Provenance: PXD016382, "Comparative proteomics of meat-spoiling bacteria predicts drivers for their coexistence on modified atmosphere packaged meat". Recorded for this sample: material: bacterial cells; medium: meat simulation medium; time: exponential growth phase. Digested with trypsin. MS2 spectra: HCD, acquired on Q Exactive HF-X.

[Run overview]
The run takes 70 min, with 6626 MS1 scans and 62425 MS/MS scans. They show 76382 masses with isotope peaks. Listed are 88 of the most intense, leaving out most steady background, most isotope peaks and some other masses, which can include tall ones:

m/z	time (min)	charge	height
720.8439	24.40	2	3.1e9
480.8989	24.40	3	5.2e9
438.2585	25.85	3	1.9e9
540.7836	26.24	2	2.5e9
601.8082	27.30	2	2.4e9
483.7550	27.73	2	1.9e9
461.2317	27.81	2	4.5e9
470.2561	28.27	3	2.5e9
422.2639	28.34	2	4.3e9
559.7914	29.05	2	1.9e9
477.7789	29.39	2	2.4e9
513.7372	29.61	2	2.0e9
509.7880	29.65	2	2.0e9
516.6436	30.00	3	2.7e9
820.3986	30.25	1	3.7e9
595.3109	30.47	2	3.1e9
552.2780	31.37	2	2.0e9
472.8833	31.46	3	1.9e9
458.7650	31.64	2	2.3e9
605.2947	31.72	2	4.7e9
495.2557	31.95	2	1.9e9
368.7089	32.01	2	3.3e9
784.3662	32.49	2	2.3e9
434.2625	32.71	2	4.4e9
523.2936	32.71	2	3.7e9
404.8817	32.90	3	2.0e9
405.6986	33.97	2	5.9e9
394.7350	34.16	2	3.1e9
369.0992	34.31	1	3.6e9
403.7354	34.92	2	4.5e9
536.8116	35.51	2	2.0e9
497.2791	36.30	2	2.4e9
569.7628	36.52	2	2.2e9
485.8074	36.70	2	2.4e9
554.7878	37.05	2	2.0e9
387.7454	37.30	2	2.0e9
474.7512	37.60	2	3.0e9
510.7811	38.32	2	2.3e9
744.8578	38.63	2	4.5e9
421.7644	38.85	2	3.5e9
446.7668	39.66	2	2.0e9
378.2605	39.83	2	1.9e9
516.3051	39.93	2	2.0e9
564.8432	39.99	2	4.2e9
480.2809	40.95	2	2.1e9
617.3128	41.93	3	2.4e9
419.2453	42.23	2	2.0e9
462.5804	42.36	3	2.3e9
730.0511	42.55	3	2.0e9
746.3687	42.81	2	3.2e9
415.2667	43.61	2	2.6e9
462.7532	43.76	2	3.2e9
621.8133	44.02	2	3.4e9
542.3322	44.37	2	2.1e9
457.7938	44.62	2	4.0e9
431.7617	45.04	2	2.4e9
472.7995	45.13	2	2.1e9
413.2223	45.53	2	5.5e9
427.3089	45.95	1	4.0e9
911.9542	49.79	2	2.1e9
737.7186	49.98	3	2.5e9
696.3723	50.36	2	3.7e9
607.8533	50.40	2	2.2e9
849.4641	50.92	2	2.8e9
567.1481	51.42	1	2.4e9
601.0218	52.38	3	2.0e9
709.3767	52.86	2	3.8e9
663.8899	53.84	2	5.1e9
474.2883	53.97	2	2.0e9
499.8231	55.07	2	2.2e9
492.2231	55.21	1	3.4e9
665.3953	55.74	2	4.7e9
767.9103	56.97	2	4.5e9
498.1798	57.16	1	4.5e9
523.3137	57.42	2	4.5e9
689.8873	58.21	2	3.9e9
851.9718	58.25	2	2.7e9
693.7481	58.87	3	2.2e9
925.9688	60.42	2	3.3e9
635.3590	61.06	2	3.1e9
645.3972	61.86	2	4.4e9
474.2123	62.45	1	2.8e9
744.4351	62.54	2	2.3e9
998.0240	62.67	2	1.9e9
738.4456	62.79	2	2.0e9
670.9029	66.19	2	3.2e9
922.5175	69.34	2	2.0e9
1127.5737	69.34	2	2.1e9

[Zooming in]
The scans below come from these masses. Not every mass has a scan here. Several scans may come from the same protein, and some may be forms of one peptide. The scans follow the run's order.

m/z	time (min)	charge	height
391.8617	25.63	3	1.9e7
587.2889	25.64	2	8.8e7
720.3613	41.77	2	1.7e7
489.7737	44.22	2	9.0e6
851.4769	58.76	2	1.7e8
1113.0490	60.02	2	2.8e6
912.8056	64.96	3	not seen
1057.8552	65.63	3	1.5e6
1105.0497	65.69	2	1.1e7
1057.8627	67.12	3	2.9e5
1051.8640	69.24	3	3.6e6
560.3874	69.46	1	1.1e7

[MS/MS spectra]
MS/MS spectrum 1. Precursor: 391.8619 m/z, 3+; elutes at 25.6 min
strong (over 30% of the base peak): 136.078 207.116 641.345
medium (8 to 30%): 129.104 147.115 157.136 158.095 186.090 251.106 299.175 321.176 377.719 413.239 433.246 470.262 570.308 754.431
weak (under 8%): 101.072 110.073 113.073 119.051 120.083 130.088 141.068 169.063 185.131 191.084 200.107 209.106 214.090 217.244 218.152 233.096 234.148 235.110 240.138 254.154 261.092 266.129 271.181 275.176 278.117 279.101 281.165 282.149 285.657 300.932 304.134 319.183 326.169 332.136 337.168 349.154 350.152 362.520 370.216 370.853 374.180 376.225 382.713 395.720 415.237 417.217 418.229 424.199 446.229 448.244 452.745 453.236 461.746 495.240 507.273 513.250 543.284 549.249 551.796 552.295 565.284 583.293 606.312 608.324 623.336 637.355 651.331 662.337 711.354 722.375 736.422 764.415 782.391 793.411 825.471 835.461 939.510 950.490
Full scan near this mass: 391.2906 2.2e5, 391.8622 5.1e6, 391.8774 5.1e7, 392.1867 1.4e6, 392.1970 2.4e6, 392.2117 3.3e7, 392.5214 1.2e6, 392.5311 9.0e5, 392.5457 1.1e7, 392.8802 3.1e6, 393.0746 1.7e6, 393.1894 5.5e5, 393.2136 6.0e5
Best hit: DYIAQHPDSK, 99%
Source protein: Hydroxymethylglutaryl-CoA synthase (RAK27_11100, A0AAW9K688)
Ion assignments: 147.115 y1, 234.148 y2, 446.229 y4, 583.293 y5, 711.354 y6, 782.391 y7, 448.244 y8++, 279.101 b2, 129.104 y1-H2O, 130.088 y1-NH3, 565.284 y5-H2O, 261.092 b2-H2O, 374.180 b3-H2O, 251.106 a2, 337.168 internal AQH, 350.152 internal HPD, 101.072 Q immonium, 110.073 H immonium, 136.078 Y immonium

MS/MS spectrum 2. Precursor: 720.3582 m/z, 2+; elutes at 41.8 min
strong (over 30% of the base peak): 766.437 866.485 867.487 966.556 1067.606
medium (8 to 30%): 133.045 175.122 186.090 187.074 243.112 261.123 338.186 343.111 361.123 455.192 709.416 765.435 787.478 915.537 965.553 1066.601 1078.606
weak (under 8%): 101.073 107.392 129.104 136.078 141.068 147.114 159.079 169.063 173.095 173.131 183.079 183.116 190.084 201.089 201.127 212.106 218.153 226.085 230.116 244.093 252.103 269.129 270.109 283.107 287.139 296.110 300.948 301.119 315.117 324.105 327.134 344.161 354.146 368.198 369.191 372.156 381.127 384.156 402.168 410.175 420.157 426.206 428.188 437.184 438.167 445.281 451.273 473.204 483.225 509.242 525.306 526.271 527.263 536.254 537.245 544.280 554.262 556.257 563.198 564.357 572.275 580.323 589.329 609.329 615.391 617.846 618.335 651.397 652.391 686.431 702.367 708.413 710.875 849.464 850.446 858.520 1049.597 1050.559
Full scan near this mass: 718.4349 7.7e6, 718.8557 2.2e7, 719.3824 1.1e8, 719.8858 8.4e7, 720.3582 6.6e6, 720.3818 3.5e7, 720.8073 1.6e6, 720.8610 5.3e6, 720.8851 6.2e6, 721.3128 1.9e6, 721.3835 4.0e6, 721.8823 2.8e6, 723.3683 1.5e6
Best hit: EAC(cam)YGATAGINLAK via the M+1 peak, 90%
Source protein: Hydroxymethylglutaryl-CoA synthase (RAK27_11100, A0AAW9K688)
Ion assignments: 147.114 y1, 218.153 y2, 445.281 y4, 615.391 y6, 686.431 y7, 787.478 y8, 858.520 y9, 915.537 y10, 1078.606 y11, 201.089 b2, 361.123 b3, 129.104 y1-H2O, 201.127 y2-NH3, 183.079 b2-H2O, 343.111 b3-H2O, 563.198 b5-H2O, 173.095 a2, 133.045 C(cam) immonium, 136.078 Y immonium

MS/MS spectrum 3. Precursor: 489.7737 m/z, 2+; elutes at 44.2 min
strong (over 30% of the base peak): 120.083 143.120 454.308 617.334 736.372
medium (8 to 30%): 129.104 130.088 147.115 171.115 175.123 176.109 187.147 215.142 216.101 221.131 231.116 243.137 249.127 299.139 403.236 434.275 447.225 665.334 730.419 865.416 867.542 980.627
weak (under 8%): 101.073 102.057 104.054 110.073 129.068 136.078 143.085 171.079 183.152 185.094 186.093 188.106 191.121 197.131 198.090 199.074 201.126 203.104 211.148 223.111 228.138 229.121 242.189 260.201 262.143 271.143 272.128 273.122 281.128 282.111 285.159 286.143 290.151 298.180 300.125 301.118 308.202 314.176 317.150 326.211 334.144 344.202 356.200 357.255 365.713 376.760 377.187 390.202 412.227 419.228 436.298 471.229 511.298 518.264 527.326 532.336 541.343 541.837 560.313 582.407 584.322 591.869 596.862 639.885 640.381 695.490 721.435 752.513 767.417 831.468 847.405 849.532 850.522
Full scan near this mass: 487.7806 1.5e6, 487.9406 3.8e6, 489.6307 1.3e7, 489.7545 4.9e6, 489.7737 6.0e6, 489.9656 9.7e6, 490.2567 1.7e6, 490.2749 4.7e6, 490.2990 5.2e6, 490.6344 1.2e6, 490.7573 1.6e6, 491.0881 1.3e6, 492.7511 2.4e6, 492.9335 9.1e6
Best hit: FTIGIGQDK, 99%
Source protein: Hydroxymethylglutaryl-CoA synthase (RAK27_11100, A0AAW9K688)
Ion assignments: 147.115 y1, 262.143 y2, 390.202 y3, 447.225 y4, 560.313 y5, 617.334 y6, 730.419 y7, 365.713 y7++, 831.468 y8, 249.127 b2, 129.104 y1-H2O, 130.088 y1-NH3, 231.116 b2-H2O, 344.202 b3-H2O, 221.131 a2, 228.138 internal GIG, 301.118 internal GQD, 356.200 internal GIGQ, 101.073 Q immonium, 120.083 F immonium
Further peaks fit a co-eluting peptide: IEAFDIDR/2 at m/z 489.75, with 175.123 y1, 243.137 b2, 290.151 y2, 314.176 b3, 403.236 y3, 518.264 y4, 665.334 y5, 736.372 y6, 865.416 y7

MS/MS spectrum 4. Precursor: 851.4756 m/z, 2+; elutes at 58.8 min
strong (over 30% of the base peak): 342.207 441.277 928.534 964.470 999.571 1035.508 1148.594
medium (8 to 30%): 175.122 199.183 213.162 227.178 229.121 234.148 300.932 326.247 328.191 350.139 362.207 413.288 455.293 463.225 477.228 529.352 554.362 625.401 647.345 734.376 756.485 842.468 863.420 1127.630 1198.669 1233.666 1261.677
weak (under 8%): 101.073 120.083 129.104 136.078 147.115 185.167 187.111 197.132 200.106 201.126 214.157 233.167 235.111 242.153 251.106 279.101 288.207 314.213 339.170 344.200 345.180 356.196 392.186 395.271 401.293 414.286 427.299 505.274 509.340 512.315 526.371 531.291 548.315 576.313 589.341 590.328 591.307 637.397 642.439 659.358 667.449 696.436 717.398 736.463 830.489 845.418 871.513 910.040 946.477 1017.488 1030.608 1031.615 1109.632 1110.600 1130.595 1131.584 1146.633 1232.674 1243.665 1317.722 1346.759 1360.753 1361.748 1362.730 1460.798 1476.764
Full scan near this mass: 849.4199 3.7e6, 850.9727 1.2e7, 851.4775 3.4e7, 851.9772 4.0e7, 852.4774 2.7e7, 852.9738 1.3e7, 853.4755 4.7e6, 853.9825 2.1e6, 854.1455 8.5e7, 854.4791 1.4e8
Best hit: IDLVILATESGIDQSK, 99%
Source protein: Hydroxymethylglutaryl-CoA synthase (RAK27_11100, A0AAW9K688)
Ion assignments: 147.115 y1, 234.148 y2, 362.207 y3, 647.345 y6, 734.376 y7, 863.420 y8, 964.470 y9, 1035.508 y10, 1148.594 y11, 1261.677 y12, 1360.753 y13, 229.121 b2, 342.207 b3, 441.277 b4, 554.362 b5, 667.449 b6, 129.104 y1-H2O, 344.200 y3-H2O, 345.180 y3-NH3, 845.418 y8-H2O, 1017.488 y10-H2O, 1243.665 y12-H2O, 201.126 a2, 314.213 a3, 842.468 precursor-H2O++, 185.167 internal LV-CO, 213.162 internal LV, 326.247 internal LVI, 328.191 internal DLV, 101.073 Q immonium, 1361.748 y13 isotope
Further peaks fit a co-eluting peptide: LLDYAQAGDNIGALLR/2 at m/z 851.97, with 175.122 y1, 227.178 b2, 288.207 y2, 401.293 y3, 505.274 b4, 529.352 y5, 576.313 b5, 642.439 y6, 756.485 y7, 871.513 y8, 928.534 y9, 999.571 y10, 1127.630 y11, 1198.669 y12, 1476.764 y14

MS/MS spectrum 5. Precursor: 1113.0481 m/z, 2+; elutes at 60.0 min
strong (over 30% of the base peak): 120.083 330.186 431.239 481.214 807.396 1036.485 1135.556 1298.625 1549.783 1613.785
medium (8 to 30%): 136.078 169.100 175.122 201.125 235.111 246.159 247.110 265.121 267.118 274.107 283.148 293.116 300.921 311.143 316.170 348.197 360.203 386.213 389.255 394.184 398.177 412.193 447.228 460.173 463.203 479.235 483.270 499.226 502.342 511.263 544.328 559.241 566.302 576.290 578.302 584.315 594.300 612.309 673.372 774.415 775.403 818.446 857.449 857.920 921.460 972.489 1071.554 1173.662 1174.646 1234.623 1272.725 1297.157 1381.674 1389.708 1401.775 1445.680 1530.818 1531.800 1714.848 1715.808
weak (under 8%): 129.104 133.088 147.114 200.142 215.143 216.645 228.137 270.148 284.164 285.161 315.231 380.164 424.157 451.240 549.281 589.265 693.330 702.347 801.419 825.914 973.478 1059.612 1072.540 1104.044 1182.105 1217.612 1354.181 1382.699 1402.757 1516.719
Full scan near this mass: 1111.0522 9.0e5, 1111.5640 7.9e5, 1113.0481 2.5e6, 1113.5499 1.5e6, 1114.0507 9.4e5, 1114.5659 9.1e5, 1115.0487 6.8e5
Best hit: LSFYTPAFYVDM(ox)TELANAR, 99%
Source protein: Hydroxymethylglutaryl-CoA synthase (RAK27_11100, A0AAW9K688)
Ion assignments: 175.122 y1, 246.159 y2, 360.203 y3, 431.239 y4, 544.328 y5, 673.372 y6, 774.415 y7, 921.460 y8, 1036.485 y9, 1135.556 y10, 1298.625 y11, 1445.680 y12, 1516.719 y13, 1613.785 y14, 807.396 y14++, 1714.848 y15, 857.920 y15++, 201.125 b2, 348.197 b3, 511.263 b4, 612.309 b5, 972.489 y9-CH4SO, 1071.554 y10-CH4SO, 1234.623 y11-CH4SO, 1549.783 y14-CH4SO, 330.186 b3-H2O, 594.300 b5-H2O, 1072.540 b9-H2O, 483.270 a4, 584.315 a5, 1104.044 precursor-H2O++, 169.100 internal PA, 235.111 internal SF, 247.110 internal YT-H2O, 265.121 internal YT, 270.148 internal TPA, 283.148 internal FY-CO, 311.143 internal FY, 316.170 internal PAF, 380.164 internal SFY-H2O, 394.184 internal FYT-H2O, 398.177 internal SFY, 412.193 internal FYT, 479.235 internal PAFY, 499.226 internal SFYT, 578.302 internal PAFYV, 693.330 internal PAFYVD, 120.083 F immonium, 136.078 Y immonium
Further peaks fit a co-eluting peptide: MYEGTLEEVNEDSLILTIR/2 at m/z 1113.06, with 389.255 y3, 424.157 b3, 502.342 y4, 1059.612 y9, 1173.662 y10, 1272.725 y11, 1401.775 y12, 1530.818 y13

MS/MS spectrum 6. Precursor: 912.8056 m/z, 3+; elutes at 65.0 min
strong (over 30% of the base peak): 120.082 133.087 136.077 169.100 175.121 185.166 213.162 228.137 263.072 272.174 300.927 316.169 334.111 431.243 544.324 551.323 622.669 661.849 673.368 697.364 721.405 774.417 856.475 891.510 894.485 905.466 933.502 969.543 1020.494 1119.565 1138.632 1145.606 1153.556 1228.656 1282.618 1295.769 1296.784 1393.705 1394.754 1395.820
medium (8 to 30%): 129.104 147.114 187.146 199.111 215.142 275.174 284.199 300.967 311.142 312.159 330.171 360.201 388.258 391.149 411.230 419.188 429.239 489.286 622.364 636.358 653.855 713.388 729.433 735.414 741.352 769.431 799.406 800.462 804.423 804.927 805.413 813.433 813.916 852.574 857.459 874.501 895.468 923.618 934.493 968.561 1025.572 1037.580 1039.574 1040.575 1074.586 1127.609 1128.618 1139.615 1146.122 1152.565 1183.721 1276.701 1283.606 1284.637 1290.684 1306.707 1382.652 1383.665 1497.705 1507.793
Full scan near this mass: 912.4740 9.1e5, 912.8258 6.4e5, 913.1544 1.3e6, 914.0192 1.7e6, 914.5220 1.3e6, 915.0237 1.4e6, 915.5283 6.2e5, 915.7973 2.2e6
Best hit: IGIDKLSFYTPAFYVDMTELANAR via the M+1 peak, 99%
Source protein: Hydroxymethylglutaryl-CoA synthase (RAK27_11100, A0AAW9K688)
Ion assignments: 175.121 y1, 360.201 y3, 431.243 y4, 544.324 y5, 673.368 y6, 774.417 y7, 905.466 y8, 1020.494 y9, 1119.565 y10, 1282.618 y11, 799.406 y14++, 284.199 b3, 874.501 b8, 1037.580 b9, 1138.632 b10, 1306.707 b12, 653.855 b12++, 429.239 b8-NH3++, 316.169 internal PAF, 120.082 F immonium, 136.077 Y immonium

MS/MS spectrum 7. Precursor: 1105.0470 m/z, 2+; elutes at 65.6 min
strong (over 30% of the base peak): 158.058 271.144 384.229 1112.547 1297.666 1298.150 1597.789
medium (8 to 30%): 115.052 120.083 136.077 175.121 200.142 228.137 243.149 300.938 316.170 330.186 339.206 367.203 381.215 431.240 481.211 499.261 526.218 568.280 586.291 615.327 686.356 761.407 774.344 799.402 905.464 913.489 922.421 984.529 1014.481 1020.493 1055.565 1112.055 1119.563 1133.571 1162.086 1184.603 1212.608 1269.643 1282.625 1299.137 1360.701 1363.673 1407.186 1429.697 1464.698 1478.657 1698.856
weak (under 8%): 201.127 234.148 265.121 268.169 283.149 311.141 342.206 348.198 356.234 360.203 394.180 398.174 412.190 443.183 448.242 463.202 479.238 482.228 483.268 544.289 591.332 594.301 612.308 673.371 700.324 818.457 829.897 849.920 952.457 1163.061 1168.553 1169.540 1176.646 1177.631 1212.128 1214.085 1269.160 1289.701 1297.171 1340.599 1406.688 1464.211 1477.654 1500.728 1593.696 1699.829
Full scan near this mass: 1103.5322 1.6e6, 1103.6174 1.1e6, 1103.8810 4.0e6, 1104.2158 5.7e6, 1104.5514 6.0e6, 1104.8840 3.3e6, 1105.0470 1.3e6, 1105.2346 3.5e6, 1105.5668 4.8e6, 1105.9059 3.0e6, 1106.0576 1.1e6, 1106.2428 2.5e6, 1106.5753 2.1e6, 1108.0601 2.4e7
Against scan 5, this peptide measures about 16.00 Da lighter. Shared peaks include scan 5's b2, b3, b5, y1, y3, y4 and y6. Moved by the same mass: scan 5's y8 to 905.464, y9 to 1020.493, y10 to 1119.563, y11 to 1282.625, y12 to 1429.697.
Best hit: LSFYTPAFYVDMTELANAR, 99%
Source protein: Hydroxymethylglutaryl-CoA synthase (RAK27_11100, A0AAW9K688)
Ion assignments: 175.121 y1, 360.203 y3, 431.240 y4, 673.371 y6, 905.464 y8, 1020.493 y9, 1119.563 y10, 1282.625 y11, 1429.697 y12, 1500.728 y13, 1597.789 y14, 799.402 y14++, 849.920 y15++, 201.127 b2, 348.198 b3, 612.308 b5, 330.186 b3-H2O, 594.301 b5-H2O, 316.170 internal PAF, 394.180 internal FYT-H2O, 398.174 internal SFY, 412.190 internal FYT, 479.238 internal PAFY, 120.083 F immonium, 136.077 Y immonium

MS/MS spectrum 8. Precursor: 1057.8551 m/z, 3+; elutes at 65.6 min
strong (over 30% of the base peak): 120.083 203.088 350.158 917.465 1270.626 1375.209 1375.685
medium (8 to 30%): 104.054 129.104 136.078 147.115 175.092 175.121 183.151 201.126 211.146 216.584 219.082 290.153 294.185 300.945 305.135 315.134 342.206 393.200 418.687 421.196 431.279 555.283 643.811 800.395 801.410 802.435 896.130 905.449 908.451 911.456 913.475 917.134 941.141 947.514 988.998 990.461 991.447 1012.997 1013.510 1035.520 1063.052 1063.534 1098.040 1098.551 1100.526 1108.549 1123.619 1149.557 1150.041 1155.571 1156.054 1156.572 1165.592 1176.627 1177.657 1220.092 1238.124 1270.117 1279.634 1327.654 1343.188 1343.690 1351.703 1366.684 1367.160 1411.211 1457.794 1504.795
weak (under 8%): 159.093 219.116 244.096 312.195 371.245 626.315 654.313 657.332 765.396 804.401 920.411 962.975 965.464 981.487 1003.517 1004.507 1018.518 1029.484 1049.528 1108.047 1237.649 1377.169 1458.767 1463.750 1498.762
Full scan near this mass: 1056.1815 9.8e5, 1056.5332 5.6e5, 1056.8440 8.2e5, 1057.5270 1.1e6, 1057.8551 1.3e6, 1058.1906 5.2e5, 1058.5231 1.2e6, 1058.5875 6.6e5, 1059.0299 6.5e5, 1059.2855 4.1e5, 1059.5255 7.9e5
Best hit: MAFAPITQ(deam)DAVTM(ox)GANAALNFLTEEDRQK via the M+1 peak, 50%; else MAFAPITQDAVTM(ox)GAN(deam)AALNFLTEEDRQK via the M+1 peak, 40%
Source protein: Hydroxymethylglutaryl-CoA synthase (RAK27_11100, A0AAW9K688)
Ion assignments for the first candidate: 147.115 y1, 431.279 y3, 804.401 y6, 905.449 y7, 1018.518 y8, 1165.592 y9, 1279.634 y10, 1463.750 y12, 1012.997 y18++, 1098.040 y20++, 1155.571 y21++, 1220.092 y22++, 1270.626 y23++, 1375.685 y25++, 1411.211 y26++, 941.141 y26+++, 203.088 b2, 350.158 b3, 421.196 b4, 129.104 y1-H2O, 657.332 y5-H2O, 1343.690 y25-CH4SO++, 1366.684 y25-H2O++, 1367.160 y25-NH3++, 1029.484 b10-H2O, 175.092 a2, 393.200 a4, 290.153 internal AFA, 294.185 internal PIT-H2O, 312.195 internal PIT, 104.054 M immonium, 120.083 F immonium, 1098.551 y20++ isotope

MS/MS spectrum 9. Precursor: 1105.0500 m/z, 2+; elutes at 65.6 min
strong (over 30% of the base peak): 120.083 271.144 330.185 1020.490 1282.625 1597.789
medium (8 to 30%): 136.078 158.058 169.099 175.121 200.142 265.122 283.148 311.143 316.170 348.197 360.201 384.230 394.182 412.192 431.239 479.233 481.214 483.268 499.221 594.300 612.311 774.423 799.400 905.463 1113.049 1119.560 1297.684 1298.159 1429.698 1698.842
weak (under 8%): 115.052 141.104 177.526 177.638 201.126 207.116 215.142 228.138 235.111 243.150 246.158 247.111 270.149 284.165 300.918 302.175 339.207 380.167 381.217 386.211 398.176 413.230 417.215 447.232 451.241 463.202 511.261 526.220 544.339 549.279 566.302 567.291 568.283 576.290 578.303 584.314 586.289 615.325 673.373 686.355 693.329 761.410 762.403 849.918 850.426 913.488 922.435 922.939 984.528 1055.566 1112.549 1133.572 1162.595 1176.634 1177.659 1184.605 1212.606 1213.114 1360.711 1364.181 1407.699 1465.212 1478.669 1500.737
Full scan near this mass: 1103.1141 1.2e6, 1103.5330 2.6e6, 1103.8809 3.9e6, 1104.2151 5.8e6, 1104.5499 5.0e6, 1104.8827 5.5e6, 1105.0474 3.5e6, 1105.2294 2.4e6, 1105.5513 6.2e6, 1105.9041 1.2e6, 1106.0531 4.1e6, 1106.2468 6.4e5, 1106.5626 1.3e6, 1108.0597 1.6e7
Same precursor as scan 7 and at about the same time. Recurring here: that scan's y9, y10, y11, y12, y13, y14, y14++ and y15++.
Best hit: LSFYTPAFYVDMTELANAR, 99%
Source protein: Hydroxymethylglutaryl-CoA synthase (RAK27_11100, A0AAW9K688)
Ion assignments: 175.121 y1, 246.158 y2, 360.201 y3, 431.239 y4, 673.373 y6, 774.423 y7, 905.463 y8, 1020.490 y9, 1119.560 y10, 1282.625 y11, 1429.698 y12, 1500.737 y13, 1597.789 y14, 799.400 y14++, 1698.842 y15, 849.918 y15++, 201.126 b2, 348.197 b3, 511.261 b4, 612.311 b5, 413.230 y4-H2O, 922.939 y16-NH3++, 330.185 b3-H2O, 594.300 b5-H2O, 483.268 a4, 584.314 a5, 141.104 internal PA-CO, 169.099 internal PA, 207.116 internal SF-CO, 235.111 internal SF, 247.111 internal YT-H2O, 265.122 internal YT, 270.149 internal TPA, 283.148 internal FY-CO, 311.143 internal FY, 316.170 internal PAF, 380.167 internal SFY-H2O, 394.182 internal FYT-H2O, 398.176 internal SFY, 412.192 internal FYT, 479.233 internal PAFY, 578.303 internal PAFYV, 693.329 internal PAFYVD, 120.083 F immonium, 136.078 Y immonium, 850.426 y15++ isotope

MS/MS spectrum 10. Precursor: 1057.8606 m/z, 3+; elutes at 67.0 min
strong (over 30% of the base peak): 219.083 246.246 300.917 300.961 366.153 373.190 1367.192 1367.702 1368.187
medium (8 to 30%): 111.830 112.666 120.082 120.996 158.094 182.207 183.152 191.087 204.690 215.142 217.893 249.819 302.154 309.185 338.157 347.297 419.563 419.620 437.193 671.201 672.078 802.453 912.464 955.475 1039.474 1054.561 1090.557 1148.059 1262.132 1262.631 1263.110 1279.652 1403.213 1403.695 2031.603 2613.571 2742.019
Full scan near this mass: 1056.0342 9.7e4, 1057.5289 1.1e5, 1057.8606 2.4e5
Best hit: M(ox)AFAPITQDAVTMGAN(deam)AALNFLTEEDRQK via the M+1 peak, 80%
Source protein: Hydroxymethylglutaryl-CoA synthase (RAK27_11100, A0AAW9K688), if the peptide is right
Ion assignments: 1279.652 y10, 1090.557 y20++, 1148.059 y21++, 1367.702 y25++, 1403.213 y26++, 219.083 b2, 366.153 b3, 437.193 b4, 1262.631 b12, 302.154 b3-CH4SO, 373.190 b4-CH4SO, 191.087 a2, 338.157 a3, 120.082 F immonium

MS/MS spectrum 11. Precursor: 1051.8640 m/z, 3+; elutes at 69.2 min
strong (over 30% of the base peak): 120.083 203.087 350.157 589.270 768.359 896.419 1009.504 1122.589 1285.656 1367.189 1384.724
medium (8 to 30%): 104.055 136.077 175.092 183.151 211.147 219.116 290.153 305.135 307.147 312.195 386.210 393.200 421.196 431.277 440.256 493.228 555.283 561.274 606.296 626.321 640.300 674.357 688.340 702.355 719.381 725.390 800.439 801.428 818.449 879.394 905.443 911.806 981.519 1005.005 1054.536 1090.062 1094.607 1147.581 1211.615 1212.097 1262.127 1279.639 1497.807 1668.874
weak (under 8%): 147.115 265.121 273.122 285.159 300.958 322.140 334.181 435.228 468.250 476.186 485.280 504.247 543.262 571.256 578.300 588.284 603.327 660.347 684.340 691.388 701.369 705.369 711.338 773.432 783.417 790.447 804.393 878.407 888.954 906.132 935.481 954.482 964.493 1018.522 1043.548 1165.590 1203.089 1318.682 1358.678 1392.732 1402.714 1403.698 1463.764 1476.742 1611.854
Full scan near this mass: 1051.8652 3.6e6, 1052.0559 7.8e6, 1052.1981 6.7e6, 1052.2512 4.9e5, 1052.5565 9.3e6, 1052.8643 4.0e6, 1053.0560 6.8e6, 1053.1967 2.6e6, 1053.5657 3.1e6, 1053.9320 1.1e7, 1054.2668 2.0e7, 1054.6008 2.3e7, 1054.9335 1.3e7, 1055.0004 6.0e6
Best hit: MAFAPITQDAVTMGANAALNFLTEEDRQK, 99%
Source protein: Hydroxymethylglutaryl-CoA synthase (RAK27_11100, A0AAW9K688)
Ion assignments: 147.115 y1, 431.277 y3, 804.393 y6, 905.443 y7, 1018.522 y8, 1165.590 y9, 1279.639 y10, 1392.732 y11, 1463.764 y12, 888.954 y16++, 954.482 y17++, 1005.005 y18++, 1054.536 y19++, 1090.062 y20++, 1147.581 y21++, 1211.615 y22++, 1262.127 y23++, 1318.682 y24++, 1367.189 y25++, 1402.714 y26++, 935.481 y26+++, 203.087 b2, 350.157 b3, 421.196 b4, 1203.089 y22-NH3++, 1358.678 y25-NH3++, 175.092 a2, 393.200 a4, 290.153 internal AFA, 312.195 internal PIT, 440.256 internal PITQ, 555.283 internal PITQD, 626.321 internal PITQDA, 104.055 M immonium, 120.083 F immonium
Further peaks fit a co-eluting peptide: IGYTGNLVYLIQGAFWC(cam)K/2 at m/z 1052.06, with 307.147 y2, 334.181 b3, 435.228 b4, 493.228 y3, 606.296 b6, 640.300 y4, 711.338 y5, 719.381 b7, 768.359 y6, 818.449 b8, 896.419 y7, 981.519 b9, 1009.504 y8, 1094.607 b10, 1122.589 y9, 1285.656 y10, 1384.724 y11, 1497.807 y12, 1611.854 y13, 1668.874 y14

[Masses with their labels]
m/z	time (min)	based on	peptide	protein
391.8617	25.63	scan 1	DYIAQHPDSK	Hydroxymethylglutaryl-CoA synthase (A0AAW9K688)
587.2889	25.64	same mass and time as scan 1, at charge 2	DYIAQHPDSK	Hydroxymethylglutaryl-CoA synthase (A0AAW9K688)
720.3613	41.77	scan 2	EAC(cam)YGATAGINLAK via the M+1 peak	Hydroxymethylglutaryl-CoA synthase (A0AAW9K688)
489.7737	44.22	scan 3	FTIGIGQDK	Hydroxymethylglutaryl-CoA synthase (A0AAW9K688)
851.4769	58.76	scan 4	IDLVILATESGIDQSK	Hydroxymethylglutaryl-CoA synthase (A0AAW9K688)
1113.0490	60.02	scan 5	LSFYTPAFYVDM(ox)TELANAR	Hydroxymethylglutaryl-CoA synthase (A0AAW9K688)
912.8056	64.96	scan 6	IGIDKLSFYTPAFYVDMTELANAR via the M+1 peak	Hydroxymethylglutaryl-CoA synthase (A0AAW9K688)
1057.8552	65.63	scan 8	MAFAPITQ(deam)DAVTM(ox)GANAALNFLTEEDRQK via the M+1 peak (uncertain)	Hydroxymethylglutaryl-CoA synthase (A0AAW9K688)
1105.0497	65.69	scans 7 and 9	LSFYTPAFYVDMTELANAR	Hydroxymethylglutaryl-CoA synthase (A0AAW9K688)
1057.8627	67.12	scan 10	M(ox)AFAPITQDAVTMGAN(deam)AALNFLTEEDRQK via the M+1 peak (uncertain)	Hydroxymethylglutaryl-CoA synthase (A0AAW9K688), if the peptide is right
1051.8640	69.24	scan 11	MAFAPITQDAVTMGANAALNFLTEEDRQK	Hydroxymethylglutaryl-CoA synthase (A0AAW9K688)
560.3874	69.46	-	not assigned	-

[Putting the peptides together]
- Scans 1, 2, 3, 4, 5, 6, 7, 8, 9 and 11: 7 peptides of Hydroxymethylglutaryl-CoA synthase (RAK27_11100, A0AAW9K688). These scans cover residues 3-26, 33-86 and 109-132 of its 390 residues. Scan 10 may belong here too.